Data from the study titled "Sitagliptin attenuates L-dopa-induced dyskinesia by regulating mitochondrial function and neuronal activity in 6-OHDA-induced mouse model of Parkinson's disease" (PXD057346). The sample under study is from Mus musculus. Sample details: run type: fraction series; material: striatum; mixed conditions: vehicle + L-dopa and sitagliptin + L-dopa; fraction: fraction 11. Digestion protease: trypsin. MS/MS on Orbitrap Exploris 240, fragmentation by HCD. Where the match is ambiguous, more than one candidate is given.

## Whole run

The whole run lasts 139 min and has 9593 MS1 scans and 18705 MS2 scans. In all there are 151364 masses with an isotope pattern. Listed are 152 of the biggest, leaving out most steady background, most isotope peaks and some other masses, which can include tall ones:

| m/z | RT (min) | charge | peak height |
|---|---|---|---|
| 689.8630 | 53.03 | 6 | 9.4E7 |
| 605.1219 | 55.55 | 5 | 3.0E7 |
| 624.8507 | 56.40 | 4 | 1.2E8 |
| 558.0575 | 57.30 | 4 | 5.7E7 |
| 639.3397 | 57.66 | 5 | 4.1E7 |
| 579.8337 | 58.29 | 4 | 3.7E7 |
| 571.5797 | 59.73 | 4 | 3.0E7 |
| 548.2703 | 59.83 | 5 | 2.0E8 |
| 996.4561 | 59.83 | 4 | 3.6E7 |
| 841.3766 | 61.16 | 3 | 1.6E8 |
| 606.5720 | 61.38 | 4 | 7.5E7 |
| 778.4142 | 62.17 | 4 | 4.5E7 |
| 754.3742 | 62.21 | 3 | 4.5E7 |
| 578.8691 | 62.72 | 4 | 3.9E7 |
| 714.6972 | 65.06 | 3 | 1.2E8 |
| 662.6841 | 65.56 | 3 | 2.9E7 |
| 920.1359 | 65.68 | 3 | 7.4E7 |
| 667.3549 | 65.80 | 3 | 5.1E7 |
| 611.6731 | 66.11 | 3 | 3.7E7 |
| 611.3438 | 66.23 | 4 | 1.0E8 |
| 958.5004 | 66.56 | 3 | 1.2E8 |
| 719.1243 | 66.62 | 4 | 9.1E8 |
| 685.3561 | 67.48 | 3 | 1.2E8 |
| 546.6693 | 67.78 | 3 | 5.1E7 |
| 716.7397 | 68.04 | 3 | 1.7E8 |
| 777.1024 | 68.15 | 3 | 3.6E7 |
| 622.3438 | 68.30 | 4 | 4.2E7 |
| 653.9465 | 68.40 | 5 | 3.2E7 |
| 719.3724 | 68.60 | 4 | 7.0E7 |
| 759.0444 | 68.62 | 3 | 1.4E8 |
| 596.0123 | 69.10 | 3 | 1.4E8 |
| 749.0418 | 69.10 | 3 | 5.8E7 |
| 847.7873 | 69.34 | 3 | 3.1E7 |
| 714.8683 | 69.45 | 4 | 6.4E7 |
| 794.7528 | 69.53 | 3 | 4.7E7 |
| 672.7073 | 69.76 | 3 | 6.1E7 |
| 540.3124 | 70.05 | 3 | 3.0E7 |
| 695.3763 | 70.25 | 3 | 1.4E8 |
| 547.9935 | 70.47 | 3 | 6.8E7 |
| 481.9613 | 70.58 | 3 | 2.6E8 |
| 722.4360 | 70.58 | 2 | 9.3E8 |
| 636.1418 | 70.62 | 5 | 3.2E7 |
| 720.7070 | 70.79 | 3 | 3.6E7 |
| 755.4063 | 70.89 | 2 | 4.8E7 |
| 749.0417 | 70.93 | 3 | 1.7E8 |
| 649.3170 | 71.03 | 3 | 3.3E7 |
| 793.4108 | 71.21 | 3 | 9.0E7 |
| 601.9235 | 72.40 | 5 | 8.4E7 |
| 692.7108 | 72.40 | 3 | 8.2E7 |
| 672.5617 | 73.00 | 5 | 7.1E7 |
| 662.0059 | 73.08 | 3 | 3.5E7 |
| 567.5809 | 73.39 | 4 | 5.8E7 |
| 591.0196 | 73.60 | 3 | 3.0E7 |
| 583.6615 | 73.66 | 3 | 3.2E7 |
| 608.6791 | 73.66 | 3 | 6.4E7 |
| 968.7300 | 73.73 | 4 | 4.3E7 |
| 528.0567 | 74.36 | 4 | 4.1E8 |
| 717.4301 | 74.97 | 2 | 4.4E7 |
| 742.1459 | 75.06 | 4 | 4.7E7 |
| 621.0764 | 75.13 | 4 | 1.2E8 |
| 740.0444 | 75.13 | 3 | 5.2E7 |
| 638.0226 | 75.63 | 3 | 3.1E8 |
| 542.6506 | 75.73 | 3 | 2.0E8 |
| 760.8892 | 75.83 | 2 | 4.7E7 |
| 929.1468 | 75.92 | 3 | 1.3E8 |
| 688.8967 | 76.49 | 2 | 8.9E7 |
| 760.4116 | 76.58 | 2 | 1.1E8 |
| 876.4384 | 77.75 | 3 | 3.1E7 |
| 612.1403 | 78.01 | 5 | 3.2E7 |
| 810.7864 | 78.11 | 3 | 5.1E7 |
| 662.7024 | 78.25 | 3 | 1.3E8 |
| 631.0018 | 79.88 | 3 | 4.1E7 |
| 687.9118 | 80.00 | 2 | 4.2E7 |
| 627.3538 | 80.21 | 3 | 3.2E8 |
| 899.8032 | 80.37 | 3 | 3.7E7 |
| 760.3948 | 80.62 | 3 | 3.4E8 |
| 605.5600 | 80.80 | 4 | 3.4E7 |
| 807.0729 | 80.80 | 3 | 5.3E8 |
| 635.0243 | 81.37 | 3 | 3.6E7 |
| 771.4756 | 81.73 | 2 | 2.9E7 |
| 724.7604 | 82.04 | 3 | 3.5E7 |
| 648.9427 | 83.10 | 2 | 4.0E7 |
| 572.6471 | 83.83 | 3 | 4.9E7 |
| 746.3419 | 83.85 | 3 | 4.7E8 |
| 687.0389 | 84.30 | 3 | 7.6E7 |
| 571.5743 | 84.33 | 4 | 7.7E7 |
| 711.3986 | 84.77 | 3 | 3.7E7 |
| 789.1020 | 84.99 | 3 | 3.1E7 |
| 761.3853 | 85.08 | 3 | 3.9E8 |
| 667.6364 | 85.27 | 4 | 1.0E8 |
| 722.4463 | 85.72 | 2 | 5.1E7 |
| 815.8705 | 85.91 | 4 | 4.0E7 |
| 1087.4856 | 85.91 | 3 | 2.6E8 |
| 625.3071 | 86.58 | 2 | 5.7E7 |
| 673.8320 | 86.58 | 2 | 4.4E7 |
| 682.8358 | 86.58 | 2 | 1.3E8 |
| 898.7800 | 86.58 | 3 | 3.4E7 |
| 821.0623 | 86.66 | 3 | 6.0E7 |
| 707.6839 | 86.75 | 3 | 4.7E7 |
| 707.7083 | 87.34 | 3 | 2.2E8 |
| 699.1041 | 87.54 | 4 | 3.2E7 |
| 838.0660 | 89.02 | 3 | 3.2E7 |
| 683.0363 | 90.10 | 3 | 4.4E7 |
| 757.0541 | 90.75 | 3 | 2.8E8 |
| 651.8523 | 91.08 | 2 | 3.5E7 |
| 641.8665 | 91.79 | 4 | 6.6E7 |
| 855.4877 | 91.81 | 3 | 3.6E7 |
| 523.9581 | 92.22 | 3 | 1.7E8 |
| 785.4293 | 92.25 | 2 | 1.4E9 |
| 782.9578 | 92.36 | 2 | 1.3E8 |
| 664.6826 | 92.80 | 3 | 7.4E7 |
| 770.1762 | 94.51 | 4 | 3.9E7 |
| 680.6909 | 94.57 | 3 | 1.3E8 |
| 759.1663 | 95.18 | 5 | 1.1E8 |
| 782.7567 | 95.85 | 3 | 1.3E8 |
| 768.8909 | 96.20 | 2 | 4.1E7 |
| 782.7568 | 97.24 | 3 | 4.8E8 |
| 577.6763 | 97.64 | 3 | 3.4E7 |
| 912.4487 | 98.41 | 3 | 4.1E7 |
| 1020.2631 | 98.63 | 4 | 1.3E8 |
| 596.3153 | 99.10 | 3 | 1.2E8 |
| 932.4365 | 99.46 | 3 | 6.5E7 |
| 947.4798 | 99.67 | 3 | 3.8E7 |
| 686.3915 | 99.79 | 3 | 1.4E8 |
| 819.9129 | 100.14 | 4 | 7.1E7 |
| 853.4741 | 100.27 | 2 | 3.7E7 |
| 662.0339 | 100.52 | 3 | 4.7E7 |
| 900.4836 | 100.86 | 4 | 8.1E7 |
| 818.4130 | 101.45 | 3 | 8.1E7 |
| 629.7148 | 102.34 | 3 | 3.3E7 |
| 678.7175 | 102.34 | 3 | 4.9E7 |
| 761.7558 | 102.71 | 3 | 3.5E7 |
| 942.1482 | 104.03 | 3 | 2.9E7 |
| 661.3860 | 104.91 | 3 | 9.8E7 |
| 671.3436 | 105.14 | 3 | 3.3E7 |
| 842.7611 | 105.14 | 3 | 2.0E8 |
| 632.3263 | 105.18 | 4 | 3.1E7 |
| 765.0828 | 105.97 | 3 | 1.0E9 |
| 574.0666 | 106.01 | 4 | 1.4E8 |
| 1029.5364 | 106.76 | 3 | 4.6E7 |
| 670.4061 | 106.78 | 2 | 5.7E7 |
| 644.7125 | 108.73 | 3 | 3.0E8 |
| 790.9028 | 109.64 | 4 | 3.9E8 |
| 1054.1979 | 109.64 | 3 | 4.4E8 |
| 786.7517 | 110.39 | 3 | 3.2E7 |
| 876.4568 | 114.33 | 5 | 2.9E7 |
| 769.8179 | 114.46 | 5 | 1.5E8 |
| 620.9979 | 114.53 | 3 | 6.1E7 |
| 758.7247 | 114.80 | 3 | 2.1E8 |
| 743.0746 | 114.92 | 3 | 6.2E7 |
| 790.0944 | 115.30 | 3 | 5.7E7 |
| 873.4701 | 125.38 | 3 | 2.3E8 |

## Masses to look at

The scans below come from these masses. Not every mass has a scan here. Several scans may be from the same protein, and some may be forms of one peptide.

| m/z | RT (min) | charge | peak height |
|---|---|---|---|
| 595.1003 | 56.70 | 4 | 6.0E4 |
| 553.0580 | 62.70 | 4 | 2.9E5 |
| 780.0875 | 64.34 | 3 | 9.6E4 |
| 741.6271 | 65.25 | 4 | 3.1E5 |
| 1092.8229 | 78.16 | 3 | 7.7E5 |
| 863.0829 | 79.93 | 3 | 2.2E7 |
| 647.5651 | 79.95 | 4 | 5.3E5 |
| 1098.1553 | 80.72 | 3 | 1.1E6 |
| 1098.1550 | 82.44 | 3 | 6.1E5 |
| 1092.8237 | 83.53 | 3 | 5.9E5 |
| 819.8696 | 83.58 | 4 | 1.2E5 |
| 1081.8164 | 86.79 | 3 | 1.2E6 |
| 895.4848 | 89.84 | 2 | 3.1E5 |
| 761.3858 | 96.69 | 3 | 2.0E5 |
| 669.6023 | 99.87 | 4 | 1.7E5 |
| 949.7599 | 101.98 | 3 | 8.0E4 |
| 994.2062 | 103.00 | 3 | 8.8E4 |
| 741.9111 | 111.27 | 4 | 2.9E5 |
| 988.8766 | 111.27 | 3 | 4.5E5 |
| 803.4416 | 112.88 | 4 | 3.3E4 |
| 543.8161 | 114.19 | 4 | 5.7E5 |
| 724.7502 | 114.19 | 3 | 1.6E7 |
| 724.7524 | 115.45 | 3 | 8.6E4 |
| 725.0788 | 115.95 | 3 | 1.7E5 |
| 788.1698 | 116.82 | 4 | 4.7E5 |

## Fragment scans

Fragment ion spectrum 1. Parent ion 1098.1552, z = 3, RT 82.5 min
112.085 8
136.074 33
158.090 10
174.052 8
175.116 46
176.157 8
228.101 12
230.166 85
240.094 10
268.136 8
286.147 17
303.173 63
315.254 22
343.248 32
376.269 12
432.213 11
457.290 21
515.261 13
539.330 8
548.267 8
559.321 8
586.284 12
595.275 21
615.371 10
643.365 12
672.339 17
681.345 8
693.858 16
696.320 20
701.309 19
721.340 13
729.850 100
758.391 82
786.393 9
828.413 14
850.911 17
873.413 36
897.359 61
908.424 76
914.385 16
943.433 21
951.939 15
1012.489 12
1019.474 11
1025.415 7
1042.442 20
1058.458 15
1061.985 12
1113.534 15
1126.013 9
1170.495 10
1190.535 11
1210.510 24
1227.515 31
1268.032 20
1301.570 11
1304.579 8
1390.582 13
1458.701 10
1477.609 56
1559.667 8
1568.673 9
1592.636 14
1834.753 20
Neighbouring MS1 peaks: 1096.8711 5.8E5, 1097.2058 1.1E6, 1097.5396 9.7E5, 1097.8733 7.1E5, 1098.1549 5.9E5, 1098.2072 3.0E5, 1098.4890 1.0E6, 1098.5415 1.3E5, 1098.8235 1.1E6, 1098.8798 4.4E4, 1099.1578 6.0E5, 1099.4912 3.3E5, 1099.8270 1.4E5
Ions assigned:
- y1 +R, 175.116
- y2 +Q, 303.173
- y3 +E, 432.213
- y4 +Y, 595.275
- y5 +T, 696.320
- y6 +W(diox), 914.385
- y7 +Q, 1042.442
- y8 +Q, 1170.495
- y9 +G, 1227.515
- y10 +Y, 1390.582
- y11 +S, 1477.609
- y12 +D, 1592.636
- y14 +LE, 1834.753
- y19^2, 1210.510
- y20^2 +D, 1268.032
- b1 +(tmt)-L, 343.248
- b2 +N, 457.290
- b3 +W, 643.365
- b4 +D, 758.391
- b5 +D, 873.413
- b6^2 +R, 515.261
- b9^2 +TVN, 672.339
- b10 +D, 1458.701
- b10^2, 729.850
- b11^2 +L, 786.393
- b12^2 +E, 850.911
- b13^2 +D, 908.424
- b14^2 +S, 951.939
- b16^2 +YG, 1061.985
- b17^2 +Q, 1126.013
- b23^2, 1559.667
- y1-NH3, 158.090
- y2-NH3, 286.147
- y6-NH3, 897.359
- y7-NH3, 1025.415
- b6-NH3, 1012.489
- b7-NH3, 1113.534
- b10-NH3^2, 721.340
- b14-NH3^2, 943.433
- a1, 315.254
- a3, 615.371
- immonium R-NH3, 112.085
- immonium Y, 136.074
- cleaved tag, 230.166
Call: (tmt)-LNWDDRTVNDLEDSYGQQW(diox)TYEQR
Posterior probability: 90%
From: Sodium/potassium-transporting ATPase subunit alpha-3 (Atp1a3, Q6PIC6)

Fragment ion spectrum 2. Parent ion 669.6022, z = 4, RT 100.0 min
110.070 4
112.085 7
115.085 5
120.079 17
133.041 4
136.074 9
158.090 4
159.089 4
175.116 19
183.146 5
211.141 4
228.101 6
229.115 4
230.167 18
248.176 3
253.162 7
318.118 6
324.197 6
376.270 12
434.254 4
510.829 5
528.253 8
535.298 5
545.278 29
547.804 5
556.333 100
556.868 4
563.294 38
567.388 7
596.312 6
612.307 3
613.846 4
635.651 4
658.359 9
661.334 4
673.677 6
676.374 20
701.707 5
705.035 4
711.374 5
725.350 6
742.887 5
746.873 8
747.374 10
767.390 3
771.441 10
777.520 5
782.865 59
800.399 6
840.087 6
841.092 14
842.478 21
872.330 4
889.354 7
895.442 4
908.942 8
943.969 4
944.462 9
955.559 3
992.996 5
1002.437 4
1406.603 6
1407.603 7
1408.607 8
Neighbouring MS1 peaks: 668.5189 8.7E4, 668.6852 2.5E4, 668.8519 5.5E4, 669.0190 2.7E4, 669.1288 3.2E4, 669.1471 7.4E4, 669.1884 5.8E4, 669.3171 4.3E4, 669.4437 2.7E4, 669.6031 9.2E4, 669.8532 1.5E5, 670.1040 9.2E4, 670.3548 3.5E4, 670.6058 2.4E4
Ions assigned:
- y1 +R, 175.116
- y4 +PLC(cam), 545.278
- y5 +L, 658.359
- y6 +L, 771.441
- y7 +A, 842.478
- y9^2 +LR, 556.333
- y10^2 +D, 613.846
- y12^2 +EE, 742.887
- y13^2 +D, 800.399
- y17^3, 705.035
- b2 +(tmt)-FG, 434.254
- b3 +E, 563.294
- b4 +I, 676.374
- b8^2, 596.312
- b10^2 +EE, 725.350
- b11^2 +D, 782.865
- b14^3 +LRA, 635.651
- y1-NH3, 158.090
- y2-NH3, 318.118
- y4-NH3, 528.253
- b13-NH3^2, 908.942
- b14-H2O^2, 943.969
- b14-NH3^2, 944.462
- a3, 535.298
- internal-IP-CO, 183.146
- internal-IP, 211.141
- internal-DL, 229.115
- immonium R-NH3, 112.085
- immonium F, 120.079
- immonium C(cam), 133.041
- cleaved tag, 230.167
Call: (tmt)-FGEIPFRDEEDLRALLPLC(cam)R
Posterior probability: 99%
From: Dual specificity protein phosphatase 15 (Dusp15, Q8R4V2)

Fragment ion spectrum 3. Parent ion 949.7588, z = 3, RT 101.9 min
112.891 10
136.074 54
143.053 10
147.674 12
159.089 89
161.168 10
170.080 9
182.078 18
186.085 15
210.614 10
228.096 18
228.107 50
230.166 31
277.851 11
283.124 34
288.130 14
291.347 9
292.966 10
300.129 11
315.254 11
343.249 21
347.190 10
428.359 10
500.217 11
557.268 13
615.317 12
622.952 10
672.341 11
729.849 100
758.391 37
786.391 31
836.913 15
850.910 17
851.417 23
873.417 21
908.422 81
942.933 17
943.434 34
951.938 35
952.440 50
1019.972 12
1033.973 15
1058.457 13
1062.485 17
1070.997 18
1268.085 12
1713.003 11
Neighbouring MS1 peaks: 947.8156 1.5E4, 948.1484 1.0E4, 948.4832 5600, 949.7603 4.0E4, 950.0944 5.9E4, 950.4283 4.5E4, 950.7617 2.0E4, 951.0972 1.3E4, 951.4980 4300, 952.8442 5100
Relative to scan 1, the neutral mass is about 445.19 Da lighter. The peaks in common include scan 1's b4, b5, b9^2, b10^2, b11^2, b12^2, b13^2 and b14^2.
Ions assigned:
- y1 +Y, 182.078
- y2 +T, 283.124
- b1 +(tmt)-L, 343.249
- b4 +NWD, 758.391
- b5 +D, 873.417
- b8^2 +RTV, 615.317
- b9^2 +N, 672.341
- b10^2 +D, 729.849
- b11^2 +L, 786.391
- b12^2 +E, 850.910
- b13^2 +D, 908.422
- b14^2 +S, 951.938
- b7-NH3^2, 557.268
- b14-H2O^2, 942.933
- b14-NH3^2, 943.434
- a1, 315.254
- internal-GQ, 186.085
- internal-WT, 288.130
- internal-GQQW, 500.217
- immonium Y, 136.074
- immonium W, 159.089
- cleaved tag, 230.166
- b12^2 13C, 851.417
- b14^2 13C, 952.440
Call: (tmt)-LNWDDRTVNDLEDSYGQQWTY
Posterior probability: 99%
From: Sodium/potassium-transporting ATPase subunit alpha-3 (Atp1a3, Q6PIC6)

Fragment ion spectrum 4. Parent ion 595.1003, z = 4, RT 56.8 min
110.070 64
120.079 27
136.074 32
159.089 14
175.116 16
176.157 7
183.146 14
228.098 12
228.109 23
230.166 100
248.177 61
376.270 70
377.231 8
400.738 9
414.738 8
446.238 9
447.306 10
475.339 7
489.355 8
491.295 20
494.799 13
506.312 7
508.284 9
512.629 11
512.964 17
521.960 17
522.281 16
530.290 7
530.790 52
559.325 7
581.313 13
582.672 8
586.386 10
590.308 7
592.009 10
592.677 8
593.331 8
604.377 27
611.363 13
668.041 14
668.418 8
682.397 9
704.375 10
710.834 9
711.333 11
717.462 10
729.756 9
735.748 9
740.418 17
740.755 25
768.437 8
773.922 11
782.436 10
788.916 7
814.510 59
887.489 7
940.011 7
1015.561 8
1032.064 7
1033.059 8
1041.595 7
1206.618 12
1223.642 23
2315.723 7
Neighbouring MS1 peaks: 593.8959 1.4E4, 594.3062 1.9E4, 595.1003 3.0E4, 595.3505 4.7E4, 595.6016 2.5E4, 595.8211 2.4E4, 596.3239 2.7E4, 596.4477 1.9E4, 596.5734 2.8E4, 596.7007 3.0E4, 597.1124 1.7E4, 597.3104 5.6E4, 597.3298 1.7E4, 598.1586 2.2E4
Ions assigned:
- y1 +K(tmt), 376.270
- y2 +D, 491.295
- y3 +L, 604.377
- y4 +L, 717.462
- y5 +P, 814.510
- y6^2 +K(tmt), 586.386
- y12^2, 940.011
- b5^2, 414.738
- b7^2 +SQ, 522.281
- b8 +Y, 1206.618
- b9^2 +K(tmt), 782.436
- b9^3, 521.960
- b11^3 +PL, 592.009
- b13^3 +LD, 668.041
- b3-NH3, 611.363
- b4-NH3, 682.397
- b9-NH3^2, 773.922
- immonium Y, 136.074
- cleaved tag, 230.166
Call: (tmt)-LREAESQYK(tmt)PLLDK(tmt)
Posterior probability: 99%
From: Janus kinase and microtubule-interacting protein 3 (Jakmip3, Q5DTN8)

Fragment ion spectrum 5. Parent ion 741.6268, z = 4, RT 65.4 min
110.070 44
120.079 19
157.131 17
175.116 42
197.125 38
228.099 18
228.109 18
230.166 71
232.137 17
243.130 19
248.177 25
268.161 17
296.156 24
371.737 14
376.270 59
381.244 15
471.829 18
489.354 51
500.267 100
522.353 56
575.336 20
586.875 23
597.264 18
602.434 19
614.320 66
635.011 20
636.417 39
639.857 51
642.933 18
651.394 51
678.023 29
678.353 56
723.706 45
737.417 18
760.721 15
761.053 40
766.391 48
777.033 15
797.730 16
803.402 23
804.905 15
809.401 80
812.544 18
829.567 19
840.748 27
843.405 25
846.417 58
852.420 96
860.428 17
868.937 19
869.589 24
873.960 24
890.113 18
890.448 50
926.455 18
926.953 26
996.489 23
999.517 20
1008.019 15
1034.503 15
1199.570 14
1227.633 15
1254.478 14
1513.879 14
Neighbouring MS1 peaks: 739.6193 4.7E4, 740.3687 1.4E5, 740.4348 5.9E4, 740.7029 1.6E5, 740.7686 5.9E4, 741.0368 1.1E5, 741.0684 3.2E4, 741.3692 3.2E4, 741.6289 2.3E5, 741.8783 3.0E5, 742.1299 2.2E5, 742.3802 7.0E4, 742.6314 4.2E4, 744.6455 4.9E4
Ions assigned:
- y1 +K(tmt), 376.270
- y2 +L, 489.354
- y3 +F, 636.417
- y7^2, 575.336
- y8^2 +E, 639.857
- y11^2 +SQD, 804.905
- y12^2 +Q, 868.937
- y13^2 +D, 926.455
- b7^2, 500.267
- b9 +LD, 1227.633
- b9^2, 614.320
- b10^2 +Q, 678.353
- b13^2 +SQD, 843.405
- y12-NH3^2, 860.428
- immonium F, 120.079
- cleaved tag, 230.166
- y13^2 13C, 926.953
Call: (tmt)-RPSSLNDLDQSQDEREIDFLK(tmt)
Posterior probability: 90%
From: Janus kinase and microtubule-interacting protein 3 (Jakmip3, Q5DTN8)

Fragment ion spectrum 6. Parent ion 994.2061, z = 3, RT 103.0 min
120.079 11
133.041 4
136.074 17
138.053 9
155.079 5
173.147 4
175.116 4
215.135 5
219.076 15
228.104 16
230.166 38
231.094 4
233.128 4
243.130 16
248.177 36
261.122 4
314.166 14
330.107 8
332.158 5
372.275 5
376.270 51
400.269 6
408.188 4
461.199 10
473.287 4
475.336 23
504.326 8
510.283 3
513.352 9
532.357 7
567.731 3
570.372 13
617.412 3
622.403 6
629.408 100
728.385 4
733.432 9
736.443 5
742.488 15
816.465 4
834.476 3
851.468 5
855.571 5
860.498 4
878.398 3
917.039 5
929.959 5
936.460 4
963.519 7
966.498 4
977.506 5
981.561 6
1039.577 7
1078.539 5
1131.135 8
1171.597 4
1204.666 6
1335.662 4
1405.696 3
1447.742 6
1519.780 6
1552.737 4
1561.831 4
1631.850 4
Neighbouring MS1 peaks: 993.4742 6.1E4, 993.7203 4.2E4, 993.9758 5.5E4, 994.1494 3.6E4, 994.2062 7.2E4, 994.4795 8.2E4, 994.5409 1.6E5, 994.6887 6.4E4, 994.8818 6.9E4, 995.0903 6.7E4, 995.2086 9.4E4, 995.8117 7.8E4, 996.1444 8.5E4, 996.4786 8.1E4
Ions assigned:
- y1 +K(tmt), 376.270
- y2 +V, 475.336
- y3 +G, 532.357
- y4 +P, 629.408
- y5 +L, 742.488
- y6 +L, 855.571
- b2 +LE, 243.130
- b3 +A, 314.166
- b4 +M(ox), 461.199
- b5-CH4SO, 510.283
- b7-CH4SO, 728.385
- a2, 215.135
- internal-PG, 155.079
- internal-AM(ox), 219.076
- internal-M(ox)L-CO, 233.128
- internal-M(ox)L, 261.122
- internal-AM(ox)L, 332.158
- internal-M(ox)LF, 408.188
- internal-K(tmt)D, 473.287
- immonium F, 120.079
- immonium Y, 136.074
- cleaved tag, 230.166
Call: LEAM(ox)LFAIDEINK(tmt)DNYLLPGVK(tmt)
Posterior probability: 90%
From: Metabotropic glutamate receptor 3 (Grm3, Q9QYS2)

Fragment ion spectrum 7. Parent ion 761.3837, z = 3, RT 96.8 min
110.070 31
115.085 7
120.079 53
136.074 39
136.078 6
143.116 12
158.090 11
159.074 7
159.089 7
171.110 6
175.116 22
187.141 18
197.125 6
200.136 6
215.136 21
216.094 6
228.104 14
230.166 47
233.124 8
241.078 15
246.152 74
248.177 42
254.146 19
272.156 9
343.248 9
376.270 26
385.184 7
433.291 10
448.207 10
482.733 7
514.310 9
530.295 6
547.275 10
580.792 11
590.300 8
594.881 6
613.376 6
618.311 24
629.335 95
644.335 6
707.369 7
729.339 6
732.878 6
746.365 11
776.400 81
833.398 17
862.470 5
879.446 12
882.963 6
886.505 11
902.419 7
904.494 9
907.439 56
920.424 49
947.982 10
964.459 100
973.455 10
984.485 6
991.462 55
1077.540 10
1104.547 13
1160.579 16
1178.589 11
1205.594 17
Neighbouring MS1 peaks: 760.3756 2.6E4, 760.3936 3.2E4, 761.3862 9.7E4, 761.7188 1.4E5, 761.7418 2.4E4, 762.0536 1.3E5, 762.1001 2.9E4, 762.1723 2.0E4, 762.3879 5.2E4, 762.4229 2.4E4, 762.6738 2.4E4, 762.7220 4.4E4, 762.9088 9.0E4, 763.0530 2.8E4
Ions assigned:
- y1 +R, 175.116
- y2 +A, 246.152
- y4 +SN(deam), 448.207
- y5 +V, 547.275
- y6 +A, 618.311
- y7 +Q, 746.365
- y8 +S, 833.398
- y9 +S, 920.424
- y10 +A, 991.462
- y11 +L, 1104.547
- y12 +T, 1205.594
- b1 +(tmt)-L, 343.248
- b3 +GN, 514.310
- b4 +D, 629.335
- b5 +F, 776.400
- b6 +M, 907.439
- b7 +G, 964.459
- b8 +I, 1077.540
- b9 +T, 1178.589
- y1-NH3, 158.090
- y4-NH3^2, 216.094
- y7-NH3, 729.339
- y9-H2O, 902.419
- y10-H2O, 973.455
- b9-H2O, 1160.579
- a6, 879.446
- internal-GI-CO, 143.116
- internal-AS, 159.074
- internal-GI, 171.110
- internal-IT-CO, 187.141
- internal-IT-H2O, 197.125
- internal-IT, 215.136
- internal-GIT-H2O, 254.146
- internal-GIT, 272.156
- immonium F, 120.079
- cleaved tag, 230.166
Call: (tmt)-LGNDFMGITLASSQAVSN(deam)AR
Posterior probability: 99%
From: Glyoxalase domain-containing protein 4 (Glod4, Q9CPV4)

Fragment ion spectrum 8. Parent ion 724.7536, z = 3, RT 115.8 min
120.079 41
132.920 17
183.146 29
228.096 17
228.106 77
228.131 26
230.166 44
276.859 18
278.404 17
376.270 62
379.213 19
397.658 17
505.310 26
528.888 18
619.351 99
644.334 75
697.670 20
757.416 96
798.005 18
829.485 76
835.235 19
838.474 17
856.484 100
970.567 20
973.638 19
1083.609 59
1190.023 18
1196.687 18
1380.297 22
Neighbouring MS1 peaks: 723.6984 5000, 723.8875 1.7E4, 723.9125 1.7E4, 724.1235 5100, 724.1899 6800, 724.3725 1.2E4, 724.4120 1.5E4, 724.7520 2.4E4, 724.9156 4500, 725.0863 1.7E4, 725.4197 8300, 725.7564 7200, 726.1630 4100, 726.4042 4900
Ions assigned:
- y1 +K(tmt), 376.270
- y2 +E, 505.310
- y3 +N, 619.351
- y5 +PI, 829.485
- b4, 644.334
- b5 +L, 757.416
- b6 +V, 856.484
- b9 +LGG, 1083.609
- b10 +L, 1196.687
- b6-H2O, 838.474
- internal-IN, 228.131
- immonium F, 120.079
- cleaved tag, 230.166
Call: (tmt)-IEGDLVLGGLFPINEK(tmt)
Posterior probability: 99%
From: Metabotropic glutamate receptor 3 (Grm3, Q9QYS2)

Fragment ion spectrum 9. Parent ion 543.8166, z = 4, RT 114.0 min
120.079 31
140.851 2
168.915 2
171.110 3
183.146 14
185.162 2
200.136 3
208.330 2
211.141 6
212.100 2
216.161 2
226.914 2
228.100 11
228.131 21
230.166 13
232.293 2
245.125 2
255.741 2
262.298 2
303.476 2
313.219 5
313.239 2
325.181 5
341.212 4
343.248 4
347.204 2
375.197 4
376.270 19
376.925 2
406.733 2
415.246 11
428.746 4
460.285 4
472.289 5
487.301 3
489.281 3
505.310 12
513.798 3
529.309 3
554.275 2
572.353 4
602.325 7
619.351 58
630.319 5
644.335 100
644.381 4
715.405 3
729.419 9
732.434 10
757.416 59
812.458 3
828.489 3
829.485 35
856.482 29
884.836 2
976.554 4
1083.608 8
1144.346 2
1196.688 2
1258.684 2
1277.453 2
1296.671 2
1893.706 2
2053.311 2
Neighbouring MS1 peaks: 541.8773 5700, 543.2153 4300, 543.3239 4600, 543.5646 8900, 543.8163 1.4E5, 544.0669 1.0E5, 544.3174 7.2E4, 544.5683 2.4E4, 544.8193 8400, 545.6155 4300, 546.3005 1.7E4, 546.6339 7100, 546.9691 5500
The same neutral mass as scan 8, in a different charge state, but 2 min earlier. Recurring here: scan 8's b5, b6, b9, b10, y1, y2, y3 and y5.
Ions assigned:
- y1 +K(tmt), 376.270
- y2 +E, 505.310
- y3 +N, 619.351
- y4 +I, 732.434
- y5 +P, 829.485
- y5^2, 415.246
- y6 +F, 976.554
- b1 +(tmt)-I, 343.248
- b2 +E, 472.289
- b3 +G, 529.309
- b4 +D, 644.335
- b5 +L, 757.416
- b6 +V, 856.482
- b9 +LGG, 1083.608
- b10 +L, 1196.688
- y2-H2O, 487.301
- y3-NH3, 602.325
- y4-NH3, 715.405
- y5-NH3, 812.458
- y5-NH3^2, 406.733
- a5, 729.419
- a6, 828.489
- internal-LG, 171.110
- internal-PI-CO, 183.146
- internal-IN-CO, 200.136
- internal-PI, 211.141
- internal-IN, 228.131
- internal-FP, 245.125
- internal-PIN, 325.181
- internal-LGGL, 341.212
- internal-GGLF, 375.197
- immonium F, 120.079
- cleaved tag, 230.166
Call: (tmt)-IEGDLVLGGLFPINEK(tmt)
Posterior probability: 99%
From: Metabotropic glutamate receptor 3 (Grm3, Q9QYS2)

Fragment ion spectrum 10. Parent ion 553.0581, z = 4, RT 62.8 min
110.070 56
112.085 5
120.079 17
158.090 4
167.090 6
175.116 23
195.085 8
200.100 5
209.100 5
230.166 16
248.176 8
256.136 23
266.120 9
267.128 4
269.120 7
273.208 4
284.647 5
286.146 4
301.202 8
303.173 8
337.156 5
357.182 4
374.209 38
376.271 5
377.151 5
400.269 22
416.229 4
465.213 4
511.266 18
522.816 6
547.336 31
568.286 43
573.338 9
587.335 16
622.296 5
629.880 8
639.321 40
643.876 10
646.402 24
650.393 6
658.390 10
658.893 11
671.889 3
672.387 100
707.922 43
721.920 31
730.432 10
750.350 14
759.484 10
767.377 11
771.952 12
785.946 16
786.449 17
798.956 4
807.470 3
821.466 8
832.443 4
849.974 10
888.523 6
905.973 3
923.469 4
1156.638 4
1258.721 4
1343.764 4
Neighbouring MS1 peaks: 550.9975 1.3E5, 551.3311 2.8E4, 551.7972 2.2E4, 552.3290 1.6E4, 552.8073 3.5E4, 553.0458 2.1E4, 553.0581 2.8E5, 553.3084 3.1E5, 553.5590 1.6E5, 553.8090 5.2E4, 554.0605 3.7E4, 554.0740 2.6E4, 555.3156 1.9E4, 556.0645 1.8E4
Ions assigned:
- y1 +R, 175.116
- y2 +Q, 303.173
- y3 +A, 374.209
- y4 +H, 511.266
- y4^2, 256.136
- y5 +G, 568.286
- y5^2, 284.647
- y6 +A, 639.321
- y7 +Q, 767.377
- y9 +GV, 923.469
- b1 +(tmt)-A, 301.202
- b2 +V, 400.269
- b3 +F, 547.336
- b4 +V, 646.402
- b5 +L, 759.484
- b6 +E, 888.523
- b7^2 +R, 522.816
- b8^2 +E, 587.335
- b9^2 +L, 643.876
- b10 +G, 1343.764
- b10^2, 672.387
- b11^2 +V, 721.920
- b12^2 +Q, 785.946
- b13^2 +A, 821.466
- b14^2 +G, 849.974
- y1-NH3, 158.090
- y2-NH3, 286.146
- y3-NH3, 357.182
- y6-NH3, 622.296
- y7-NH3, 750.350
- b8-NH3, 1156.638
- a1, 273.208
- internal-GH-CO, 167.090
- internal-GH, 195.085
- internal-QA, 200.100
- internal-HA, 209.100
- internal-AGH, 266.120
- internal-HAQ, 337.156
- immonium H, 110.070
- immonium R-NH3, 112.085
- immonium F, 120.079
- cleaved tag, 230.166
- b12^2 13C, 786.449
Call: (tmt)-AVFVLERELGVQAGHAQR
Posterior probability: 99%
From: Janus kinase and microtubule-interacting protein 3 (Jakmip3, Q5DTN8)

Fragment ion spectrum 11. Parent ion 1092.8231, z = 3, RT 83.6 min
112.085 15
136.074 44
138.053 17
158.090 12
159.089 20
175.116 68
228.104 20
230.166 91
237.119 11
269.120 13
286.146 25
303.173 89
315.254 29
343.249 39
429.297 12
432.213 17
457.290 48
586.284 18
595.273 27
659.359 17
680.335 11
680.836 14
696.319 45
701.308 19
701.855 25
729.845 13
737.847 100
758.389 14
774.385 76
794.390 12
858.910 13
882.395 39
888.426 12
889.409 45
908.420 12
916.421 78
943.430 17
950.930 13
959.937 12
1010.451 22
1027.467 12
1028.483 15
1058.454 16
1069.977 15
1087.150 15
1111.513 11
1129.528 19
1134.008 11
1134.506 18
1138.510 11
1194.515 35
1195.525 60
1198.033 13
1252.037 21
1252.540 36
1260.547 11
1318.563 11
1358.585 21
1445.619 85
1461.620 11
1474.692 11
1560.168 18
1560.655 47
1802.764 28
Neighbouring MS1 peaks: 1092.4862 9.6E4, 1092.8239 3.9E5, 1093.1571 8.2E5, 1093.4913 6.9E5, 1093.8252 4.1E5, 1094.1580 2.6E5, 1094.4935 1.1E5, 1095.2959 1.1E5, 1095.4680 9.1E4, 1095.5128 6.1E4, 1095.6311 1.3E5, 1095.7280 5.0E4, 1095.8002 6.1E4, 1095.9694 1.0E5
Relative to scan 1, the neutral mass is about 16.00 Da lighter. The peaks in common include scan 1's b1, b2, y1, y2, y3, y4 and y5.
Ions assigned:
- y1 +R, 175.116
- y2 +Q, 303.173
- y3 +E, 432.213
- y4 +Y, 595.273
- y5 +T, 696.319
- y6 +W, 882.395
- y7 +Q, 1010.451
- y8 +Q, 1138.510
- y9 +G, 1195.525
- y10 +Y, 1358.585
- y11 +S, 1445.619
- y12 +D, 1560.655
- y14 +LE, 1802.764
- y19^2, 1194.515
- y20^2 +D, 1252.037
- b1 +(tmt)-L, 343.249
- b2 +N, 457.290
- b3 +W(ox), 659.359
- b4 +D, 774.385
- b5 +D, 889.409
- b9^2, 680.335
- b10 +D, 1474.692
- b10^2, 737.847
- b11^2 +L, 794.390
- b12^2 +E, 858.910
- b13^2 +D, 916.421
- b14^2 +S, 959.937
- b16^2 +YG, 1069.977
- b17^2 +Q, 1134.008
- b18^2 +Q, 1198.033
- y1-NH3, 158.090
- y2-NH3, 286.146
- b6-NH3, 1028.483
- b7-NH3, 1129.528
- b14-H2O^2, 950.930
- a1, 315.254
- a2, 429.297
- p-NH3^3, 1087.150
- immonium R-NH3, 112.085
- immonium Y, 136.074
- immonium W, 159.089
- cleaved tag, 230.166
- b9^2 13C, 680.836
- b17^2 13C, 1134.506
- y20^2 13C, 1252.540
Call: (tmt)-LNW(ox)DDRTVNDLEDSYGQQWTYEQR
Posterior probability: 90%
From: Sodium/potassium-transporting ATPase subunit alpha-3 (Atp1a3, Q6PIC6)

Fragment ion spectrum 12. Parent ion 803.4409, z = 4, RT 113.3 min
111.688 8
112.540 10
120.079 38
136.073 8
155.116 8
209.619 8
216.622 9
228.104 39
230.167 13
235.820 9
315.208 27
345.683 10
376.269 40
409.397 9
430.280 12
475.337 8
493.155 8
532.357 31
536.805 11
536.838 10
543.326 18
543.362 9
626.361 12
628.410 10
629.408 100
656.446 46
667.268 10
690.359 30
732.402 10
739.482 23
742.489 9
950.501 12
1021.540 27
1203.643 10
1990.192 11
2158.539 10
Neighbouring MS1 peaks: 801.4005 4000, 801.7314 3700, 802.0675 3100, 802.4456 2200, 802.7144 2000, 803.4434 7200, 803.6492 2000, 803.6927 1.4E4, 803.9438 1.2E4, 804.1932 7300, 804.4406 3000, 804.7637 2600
Ions assigned:
- y1 +K(tmt), 376.269
- y2 +V, 475.337
- y3 +G, 532.357
- y4 +P, 629.408
- y4^2, 315.208
- y5 +L, 742.489
- b3 +(tmt)-LEA, 543.326
- b4 +M(ox), 690.359
- b6 +LF, 950.501
- b7 +A, 1021.540
- b4-CH4SO, 626.361
- immonium F, 120.079
- immonium Y, 136.073
- cleaved tag, 230.167
Call: (tmt)-LEAM(ox)LFAIDEINK(tmt)DN(deam)YLLPGVK(tmt)
Posterior probability: 45%
Other possibilities: (tmt)-LEAM(ox)LFAIDEIN(deam)K(tmt)DNYLLPGVK(tmt) (confidence 40%)
From: Metabotropic glutamate receptor 3 (Grm3, Q9QYS2)

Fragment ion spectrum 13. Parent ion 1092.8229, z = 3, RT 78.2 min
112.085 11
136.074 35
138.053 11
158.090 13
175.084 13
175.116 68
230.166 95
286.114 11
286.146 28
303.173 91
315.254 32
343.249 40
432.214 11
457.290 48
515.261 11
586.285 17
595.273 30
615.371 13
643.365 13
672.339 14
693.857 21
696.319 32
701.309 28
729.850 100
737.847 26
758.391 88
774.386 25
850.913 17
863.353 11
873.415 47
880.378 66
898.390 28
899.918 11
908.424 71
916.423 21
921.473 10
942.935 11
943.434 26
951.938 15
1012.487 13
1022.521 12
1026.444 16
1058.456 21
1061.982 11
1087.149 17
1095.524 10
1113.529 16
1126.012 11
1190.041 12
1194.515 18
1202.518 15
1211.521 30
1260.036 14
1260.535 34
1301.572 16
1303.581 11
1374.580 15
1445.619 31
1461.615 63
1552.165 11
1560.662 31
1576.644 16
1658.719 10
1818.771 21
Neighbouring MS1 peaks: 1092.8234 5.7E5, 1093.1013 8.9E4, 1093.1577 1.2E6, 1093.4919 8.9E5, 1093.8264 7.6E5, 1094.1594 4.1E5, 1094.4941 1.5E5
Same precursor as scan 11, but 5 min earlier. A modification may sit on another residue here, which would move the fragments between the two sites. Shared peaks include that scan's b1, b2, y1, y2, y3, y4 and y5.
Ions assigned:
- y1 +R, 175.116
- y2 +Q, 303.173
- y3 +E, 432.214
- y4 +Y, 595.273
- y5 +T, 696.319
- y6 +W(ox), 898.390
- y7 +Q, 1026.444
- y9 +GQ, 1211.521
- y10 +Y, 1374.580
- y11 +S, 1461.615
- y12 +D, 1576.644
- y14 +LE, 1818.771
- y19^2, 1202.518
- y20^2 +D, 1260.036
- b1 +(tmt)-L, 343.249
- b2 +N, 457.290
- b3 +W, 643.365
- b4 +D, 758.391
- b5 +D, 873.415
- b6^2 +R, 515.261
- b9^2 +TVN, 672.339
- b10^2 +D, 729.850
- b12^2 +LE, 850.913
- b13^2 +D, 908.424
- b14^2 +S, 951.938
- b16^2 +YG, 1061.982
- b17^2 +Q, 1126.012
- b18^2 +Q, 1190.041
- y1-NH3, 158.090
- y2-NH3, 286.146
- y6-H2O, 880.378
- b6-NH3, 1012.487
- b7-NH3, 1113.529
- b13-NH3^2, 899.918
- b14-H2O^2, 942.935
- b14-NH3^2, 943.434
- a1, 315.254
- a3, 615.371
- p-NH3^3, 1087.149
- immonium R-NH3, 112.085
- immonium Y, 136.074
- cleaved tag, 230.166
- y20^2 13C, 1260.535
Call: (tmt)-LNWDDRTVNDLEDSYGQQW(ox)TYEQR
Posterior probability: 90%
From: Sodium/potassium-transporting ATPase subunit alpha-3 (Atp1a3, Q6PIC6)

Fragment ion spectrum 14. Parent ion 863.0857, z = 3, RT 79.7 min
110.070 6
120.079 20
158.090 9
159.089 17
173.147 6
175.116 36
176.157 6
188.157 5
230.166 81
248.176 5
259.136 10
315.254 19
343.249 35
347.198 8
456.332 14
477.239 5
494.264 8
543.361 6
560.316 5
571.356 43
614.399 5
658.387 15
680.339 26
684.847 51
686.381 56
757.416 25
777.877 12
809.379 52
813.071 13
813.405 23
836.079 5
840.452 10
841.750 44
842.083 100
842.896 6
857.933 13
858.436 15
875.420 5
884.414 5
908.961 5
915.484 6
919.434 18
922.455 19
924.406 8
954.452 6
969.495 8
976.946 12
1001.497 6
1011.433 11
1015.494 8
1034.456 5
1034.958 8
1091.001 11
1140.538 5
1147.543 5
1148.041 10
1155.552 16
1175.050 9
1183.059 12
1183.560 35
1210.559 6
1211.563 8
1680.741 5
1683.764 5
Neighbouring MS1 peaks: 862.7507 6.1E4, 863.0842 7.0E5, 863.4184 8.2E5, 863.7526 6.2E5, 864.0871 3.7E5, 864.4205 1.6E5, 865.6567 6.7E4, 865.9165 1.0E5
Ions assigned:
- y1 +R, 175.116
- y3 +AT, 347.198
- y4 +F, 494.264
- y5 +W, 680.339
- y6 +E, 809.379
- y7 +D, 924.406
- y8 +S, 1011.433
- y9^2 +K(tmt), 684.847
- y11^2 +AD, 777.877
- b1 +(tmt)-L, 343.249
- b2 +L, 456.332
- b3 +D, 571.356
- b4 +D, 686.381
- b5 +A, 757.416
- b13^2, 954.452
- y1-NH3, 158.090
- y2-NH3, 259.136
- y4-NH3, 477.239
- b6-CH4SO, 840.452
- b7-CH4SO, 969.495
- b9-CH4SO, 1155.552
- b16-H2O^2, 1147.543
- a1, 315.254
- a3, 543.361
- a4, 658.387
- p-CH4SO^3, 841.750
- internal-DK(tmt)S, 560.316
- immonium F, 120.079
- immonium W, 159.089
- cleaved tag, 230.166
- p-CH4SO^3 13C, 842.083
- b16-H2O^2 13C, 1148.041
Call: (tmt)-LLDDAM(ox)EADK(tmt)SDEWFATR
Posterior probability: 99%
From: Glyoxalase domain-containing protein 4 (Glod4, Q9CPV4)

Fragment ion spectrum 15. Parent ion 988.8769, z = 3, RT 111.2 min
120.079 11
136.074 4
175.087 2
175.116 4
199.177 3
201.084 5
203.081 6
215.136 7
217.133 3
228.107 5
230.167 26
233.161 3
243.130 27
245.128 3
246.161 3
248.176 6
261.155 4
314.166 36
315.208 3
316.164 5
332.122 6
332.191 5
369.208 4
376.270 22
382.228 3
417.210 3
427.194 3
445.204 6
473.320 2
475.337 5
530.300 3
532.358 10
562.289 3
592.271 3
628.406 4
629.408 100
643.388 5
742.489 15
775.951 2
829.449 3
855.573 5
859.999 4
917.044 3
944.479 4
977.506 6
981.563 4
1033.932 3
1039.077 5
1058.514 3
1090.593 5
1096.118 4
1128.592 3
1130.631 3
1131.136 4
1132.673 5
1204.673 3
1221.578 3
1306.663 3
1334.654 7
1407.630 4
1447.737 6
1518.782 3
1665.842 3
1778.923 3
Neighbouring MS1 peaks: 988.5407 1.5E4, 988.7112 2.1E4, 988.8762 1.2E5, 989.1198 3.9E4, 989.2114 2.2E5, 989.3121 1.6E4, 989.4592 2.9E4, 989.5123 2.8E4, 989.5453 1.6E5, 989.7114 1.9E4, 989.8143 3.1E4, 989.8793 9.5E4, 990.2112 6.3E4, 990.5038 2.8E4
Relative to scan 6, the neutral mass is about 15.99 Da lighter. The peaks in common include scan 6's b2, b3, y1, y2, y3, y4, y5 and y6. Moved by the same mass: that scan's b4 to 445.204.
Ions assigned:
- y1 +K(tmt), 376.270
- y2 +V, 475.337
- y3 +G, 532.358
- y4 +P, 629.408
- y4^2, 315.208
- y5 +L, 742.489
- y6 +L, 855.573
- y8 +NY, 1132.673
- y11^2 +NK(tmt)D, 859.999
- y16^2, 1130.631
- b2 +LE, 243.130
- b3 +A, 314.166
- b4 +M, 445.204
- b4-H2O, 427.194
- a2, 215.136
- a4, 417.210
- internal-AM-CO, 175.087
- internal-EA, 201.084
- internal-AM, 203.081
- internal-ML-CO, 217.133
- internal-LF-CO, 233.161
- internal-ML, 245.128
- internal-LF, 261.155
- internal-AML, 316.164
- internal-EAM, 332.122
- internal-LFA, 332.191
- immonium F, 120.079
- immonium Y, 136.074
- cleaved tag, 230.167
- y16^2 13C, 1131.136
Call: LEAMLFAIDEINK(tmt)DNYLLPGVK(tmt)
Posterior probability: 99%
From: Metabotropic glutamate receptor 3 (Grm3, Q9QYS2)

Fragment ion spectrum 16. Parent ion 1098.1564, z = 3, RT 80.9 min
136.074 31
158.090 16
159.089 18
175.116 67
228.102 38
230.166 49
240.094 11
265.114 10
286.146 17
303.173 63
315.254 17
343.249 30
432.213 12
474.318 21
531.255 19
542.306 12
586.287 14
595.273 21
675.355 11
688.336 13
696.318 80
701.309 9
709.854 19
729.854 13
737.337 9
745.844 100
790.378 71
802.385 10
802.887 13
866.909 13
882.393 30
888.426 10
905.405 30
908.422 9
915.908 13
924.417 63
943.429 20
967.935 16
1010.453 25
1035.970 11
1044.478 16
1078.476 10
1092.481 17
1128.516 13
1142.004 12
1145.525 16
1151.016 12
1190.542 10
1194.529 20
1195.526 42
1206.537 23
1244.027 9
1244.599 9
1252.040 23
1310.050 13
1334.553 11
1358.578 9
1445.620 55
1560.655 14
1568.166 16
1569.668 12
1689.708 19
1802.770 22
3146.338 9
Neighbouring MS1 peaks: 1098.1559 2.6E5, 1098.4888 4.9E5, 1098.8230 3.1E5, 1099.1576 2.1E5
The same precursor as scan 1, but 2 min earlier. A modification may sit on another residue here, which would move the fragments between the two sites. The peaks in common include that scan's b1, y1, y2, y3, y4 and y5.
Ions assigned:
- y1 +R, 175.116
- y2 +Q, 303.173
- y3 +E, 432.213
- y4 +Y, 595.273
- y5 +T, 696.318
- y6 +W, 882.393
- y7 +Q, 1010.453
- y9 +GQ, 1195.526
- y10 +Y, 1358.578
- y11 +S, 1445.620
- y12 +D, 1560.655
- y14 +LE, 1802.770
- y19^2, 1194.529
- y20^2 +D, 1252.040
- b1 +(tmt)-L, 343.249
- b3 +NW(diox), 675.355
- b4 +D, 790.378
- b5 +D, 905.405
- b6^2 +R, 531.255
- b9^2 +TVN, 688.336
- b10^2 +D, 745.844
- b11^2 +L, 802.385
- b12^2 +E, 866.909
- b13^2 +D, 924.417
- b14^2 +S, 967.935
- b17^2 +YGQ, 1142.004
- y1-NH3, 158.090
- y2-NH3, 286.146
- b6-NH3, 1044.478
- b7-NH3, 1145.525
- b8-NH3, 1244.599
- b10-NH3^2, 737.337
- b13-NH3^2, 915.908
- a1, 315.254
- p-NH3^3, 1092.481
- internal-TY, 265.114
- immonium Y, 136.074
- immonium W, 159.089
- cleaved tag, 230.166
- b11^2 13C, 802.887
Call: (tmt)-LNW(diox)DDRTVNDLEDSYGQQWTYEQR
Posterior probability: 90%
From: Sodium/potassium-transporting ATPase subunit alpha-3 (Atp1a3, Q6PIC6)

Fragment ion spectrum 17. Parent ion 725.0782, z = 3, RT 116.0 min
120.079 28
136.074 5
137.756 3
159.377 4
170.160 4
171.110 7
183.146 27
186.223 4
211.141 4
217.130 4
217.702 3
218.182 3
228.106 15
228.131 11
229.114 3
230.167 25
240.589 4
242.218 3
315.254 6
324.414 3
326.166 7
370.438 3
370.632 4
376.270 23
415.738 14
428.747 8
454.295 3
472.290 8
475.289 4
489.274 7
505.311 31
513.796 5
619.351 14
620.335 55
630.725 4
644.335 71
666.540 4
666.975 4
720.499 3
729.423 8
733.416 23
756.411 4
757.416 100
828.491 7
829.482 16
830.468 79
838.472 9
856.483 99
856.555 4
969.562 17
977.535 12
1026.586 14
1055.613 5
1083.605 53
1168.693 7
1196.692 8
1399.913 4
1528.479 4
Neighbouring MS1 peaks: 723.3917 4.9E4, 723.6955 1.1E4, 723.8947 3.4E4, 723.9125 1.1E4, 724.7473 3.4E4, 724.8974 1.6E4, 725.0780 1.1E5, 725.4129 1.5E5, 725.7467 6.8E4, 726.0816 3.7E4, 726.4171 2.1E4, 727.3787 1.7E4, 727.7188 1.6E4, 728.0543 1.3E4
Relative to scan 8, the neutral mass is about 0.97 Da heavier. The peaks in common include scan 8's b4, b5, b6, b9, b10, y1 and y2. Shifted by that mass: that scan's y3 to 620.335, y5 to 830.468.
Ions assigned:
- y1 +K(tmt), 376.270
- y2 +E, 505.311
- y3 +N(deam), 620.335
- y4 +I, 733.416
- y5 +P, 830.468
- y5^2, 415.738
- y6 +F, 977.535
- y6^2, 489.274
- b2 +(tmt)-IE, 472.290
- b4 +GD, 644.335
- b5 +L, 757.416
- b6 +V, 856.483
- b7 +L, 969.562
- b8 +G, 1026.586
- b9 +G, 1083.605
- b10 +L, 1196.692
- b6-H2O, 838.472
- a1, 315.254
- a5, 729.423
- a6, 828.491
- a9, 1055.613
- a10, 1168.693
- internal-LG, 171.110
- internal-PI-CO, 183.146
- internal-PI, 211.141
- internal-LGG, 228.131
- internal-DL, 229.114
- internal-PIN(deam), 326.166
- immonium F, 120.079
- cleaved tag, 230.167
Call: (tmt)-IEGDLVLGGLFPIN(deam)EK(tmt)
Posterior probability: 95%
From: Metabotropic glutamate receptor 3 (Grm3, Q9QYS2)

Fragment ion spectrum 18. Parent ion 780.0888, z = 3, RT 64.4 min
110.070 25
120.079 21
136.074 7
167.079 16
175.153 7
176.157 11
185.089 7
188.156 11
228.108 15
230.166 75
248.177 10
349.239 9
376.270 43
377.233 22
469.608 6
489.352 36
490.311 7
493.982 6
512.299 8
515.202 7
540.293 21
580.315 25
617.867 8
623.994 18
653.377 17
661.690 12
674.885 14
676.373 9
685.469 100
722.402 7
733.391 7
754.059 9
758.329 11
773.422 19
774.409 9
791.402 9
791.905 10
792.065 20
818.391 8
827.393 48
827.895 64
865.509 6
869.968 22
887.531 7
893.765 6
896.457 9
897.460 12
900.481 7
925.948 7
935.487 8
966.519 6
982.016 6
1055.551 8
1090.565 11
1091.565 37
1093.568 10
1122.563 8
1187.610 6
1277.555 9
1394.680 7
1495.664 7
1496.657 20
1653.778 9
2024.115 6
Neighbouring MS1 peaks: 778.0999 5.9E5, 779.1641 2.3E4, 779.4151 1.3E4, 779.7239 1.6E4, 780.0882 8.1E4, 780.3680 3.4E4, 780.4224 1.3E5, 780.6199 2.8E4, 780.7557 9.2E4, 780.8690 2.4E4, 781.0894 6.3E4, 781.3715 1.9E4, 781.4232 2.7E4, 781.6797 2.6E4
Ions assigned:
- y1 +K(tmt), 376.270
- y2 +L, 489.352
- y4 +PV, 685.469
- y6 +SD, 887.531
- b1 +(tmt)-F, 377.233
- b2 +Y, 540.293
- b3 +L, 653.377
- b5 +QD, 896.457
- b12, 1653.778
- b12^2, 827.393
- b7-NH3, 1122.563
- b12-H2O^2, 818.391
- a1, 349.239
- a2, 512.299
- p-NH3^3, 774.409
- internal-PSQSD, 515.202
- immonium F, 120.079
- immonium Y, 136.074
- cleaved tag, 230.166
- b12^2 13C, 827.895
Call: (tmt)-FYLQDRSPSQSDPVLK(tmt)
Posterior probability: 99%
From: Glyoxalase domain-containing protein 4 (Glod4, Q9CPV4)

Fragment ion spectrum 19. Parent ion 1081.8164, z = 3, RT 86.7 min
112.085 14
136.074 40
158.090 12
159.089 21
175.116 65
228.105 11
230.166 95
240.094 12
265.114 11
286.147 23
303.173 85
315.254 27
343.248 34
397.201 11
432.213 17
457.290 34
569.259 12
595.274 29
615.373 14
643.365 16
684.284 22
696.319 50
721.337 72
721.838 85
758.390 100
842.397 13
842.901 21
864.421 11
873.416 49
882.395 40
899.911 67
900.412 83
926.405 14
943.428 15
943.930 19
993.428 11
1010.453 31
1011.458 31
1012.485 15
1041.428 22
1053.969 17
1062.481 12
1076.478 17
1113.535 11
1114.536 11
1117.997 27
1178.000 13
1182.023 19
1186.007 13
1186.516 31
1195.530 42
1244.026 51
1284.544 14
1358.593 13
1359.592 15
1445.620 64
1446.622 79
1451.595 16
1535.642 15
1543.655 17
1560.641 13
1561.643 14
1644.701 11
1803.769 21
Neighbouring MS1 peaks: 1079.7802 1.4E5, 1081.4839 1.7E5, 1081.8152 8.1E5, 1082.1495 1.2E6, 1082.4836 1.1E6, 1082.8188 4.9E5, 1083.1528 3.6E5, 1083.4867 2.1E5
Compared with scan 13, this peptide measures about 33.02 Da lighter. The peaks in common include that scan's b3, b4, b5, y1, y2, y3, y4 and y5. Shifted by that mass, divided by the ion's charge: that scan's y19^2 to 1186.007.
Ions assigned:
- y1 +R, 175.116
- y2 +Q, 303.173
- y3 +E, 432.213
- y4 +Y, 595.274
- y5 +T, 696.319
- y6 +W, 882.395
- y7 +Q, 1010.453
- y9 +GQ, 1195.530
- y10 +Y, 1358.593
- y11 +S, 1445.620
- y12 +D, 1560.641
- y19^2, 1186.007
- b1 +(tmt)-L, 343.248
- b2 +N, 457.290
- b3 +W, 643.365
- b4 +D, 758.390
- b5 +D, 873.416
- b10^2, 721.337
- b12^2 +LE, 842.397
- b13^2 +D, 899.911
- b14^2 +S, 943.428
- y1-NH3, 158.090
- y2-NH3, 286.147
- y7-NH3, 993.428
- b6-NH3, 1012.485
- b7-NH3, 1113.535
- a1, 315.254
- a3, 615.373
- internal-TY, 265.114
- immonium R-NH3, 112.085
- immonium Y, 136.074
- immonium W, 159.089
- cleaved tag, 230.166
- b10^2 13C, 721.838
- b12^2 13C, 842.901
- b13^2 13C, 900.412
- b14^2 13C, 943.930
- y7 13C, 1011.458
- b7-NH3 13C, 1114.536
- y19^2 13C, 1186.516
- y10 13C, 1359.592
- y11 13C, 1446.622
- y12 13C, 1561.643
Call: (tmt)-LNWDDRTVN(-nh3)DLEDSYGQQWTYEQR
Posterior probability: 65%
From: Sodium/potassium-transporting ATPase subunit alpha-3 (Atp1a3, Q6PIC6), if the peptide is right

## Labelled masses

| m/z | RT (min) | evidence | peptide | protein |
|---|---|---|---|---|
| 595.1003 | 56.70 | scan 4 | (tmt)-LREAESQYK(tmt)PLLDK(tmt) | Jakmip3 |
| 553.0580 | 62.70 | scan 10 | (tmt)-AVFVLERELGVQAGHAQR | Jakmip3 |
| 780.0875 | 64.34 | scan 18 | (tmt)-FYLQDRSPSQSDPVLK(tmt) | Glod4 |
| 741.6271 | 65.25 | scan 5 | (tmt)-RPSSLNDLDQSQDEREIDFLK(tmt) | Jakmip3 |
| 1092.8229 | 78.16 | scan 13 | (tmt)-LNWDDRTVNDLEDSYGQQW(ox)TYEQR | Atp1a3 |
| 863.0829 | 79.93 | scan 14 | (tmt)-LLDDAM(ox)EADK(tmt)SDEWFATR | Glod4 |
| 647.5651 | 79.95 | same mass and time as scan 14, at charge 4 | (tmt)-LLDDAM(ox)EADK(tmt)SDEWFATR | Glod4 |
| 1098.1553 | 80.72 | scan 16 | (tmt)-LNW(diox)DDRTVNDLEDSYGQQWTYEQR | Atp1a3 |
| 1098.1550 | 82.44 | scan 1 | (tmt)-LNWDDRTVNDLEDSYGQQW(diox)TYEQR | Atp1a3 |
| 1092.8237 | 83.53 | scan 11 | (tmt)-LNW(ox)DDRTVNDLEDSYGQQWTYEQR | Atp1a3 |
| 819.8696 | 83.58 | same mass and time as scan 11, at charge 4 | (tmt)-LNW(ox)DDRTVNDLEDSYGQQWTYEQR | Atp1a3 |
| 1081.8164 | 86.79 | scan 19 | (tmt)-LNWDDRTVN(-nh3)DLEDSYGQQWTYEQR (uncertain) | Atp1a3, if the peptide is right |
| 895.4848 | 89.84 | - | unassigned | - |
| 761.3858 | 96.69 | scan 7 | (tmt)-LGNDFMGITLASSQAVSN(deam)AR | Glod4 |
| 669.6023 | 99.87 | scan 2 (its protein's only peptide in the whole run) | (tmt)-FGEIPFRDEEDLRALLPLC(cam)R | Dusp15 (rests on one peptide) |
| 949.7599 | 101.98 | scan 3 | (tmt)-LNWDDRTVNDLEDSYGQQWTY | Atp1a3 |
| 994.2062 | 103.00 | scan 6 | LEAM(ox)LFAIDEINK(tmt)DNYLLPGVK(tmt) | Grm3 |
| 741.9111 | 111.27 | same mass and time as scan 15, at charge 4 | LEAMLFAIDEINK(tmt)DNYLLPGVK(tmt) | Grm3 |
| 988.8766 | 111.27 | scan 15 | LEAMLFAIDEINK(tmt)DNYLLPGVK(tmt) | Grm3 |
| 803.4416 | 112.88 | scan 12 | (tmt)-LEAM(ox)LFAIDEINK(tmt)DN(deam)YLLPGVK(tmt) (uncertain) | Grm3 |
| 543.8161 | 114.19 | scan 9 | (tmt)-IEGDLVLGGLFPINEK(tmt) | Grm3 |
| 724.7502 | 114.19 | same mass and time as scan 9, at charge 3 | (tmt)-IEGDLVLGGLFPINEK(tmt) | Grm3 |
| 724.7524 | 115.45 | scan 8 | (tmt)-IEGDLVLGGLFPINEK(tmt) | Grm3 |
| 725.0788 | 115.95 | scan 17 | (tmt)-IEGDLVLGGLFPIN(deam)EK(tmt) | Grm3 |
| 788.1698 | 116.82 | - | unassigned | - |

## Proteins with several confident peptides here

- Scans 1, 3, 11, 13 and 16: 2 peptides of Sodium/potassium-transporting ATPase subunit alpha-3 (Atp1a3, Q6PIC6). These scans cover residues 878-901 of its 1013 residues. Scan 19 may belong here too.
- Scans 4, 5 and 10: 3 peptides of Janus kinase and microtubule-interacting protein 3 (Jakmip3, Q5DTN8). These scans cover residues 221-238, 327-340 and 381-401 of its 844 residues.
- Scans 6, 8, 9, 12, 15 and 17: 2 peptides of Metabotropic glutamate receptor 3 (Grm3, Q9QYS2). These scans cover residues 35-50 and 69-90 of its 879 residues.
- Scans 7, 14 and 18: 3 peptides of Glyoxalase domain-containing protein 4 (Glod4, Q9CPV4). These scans cover residues 82-101, 125-140 and 274-291 of its 298 residues.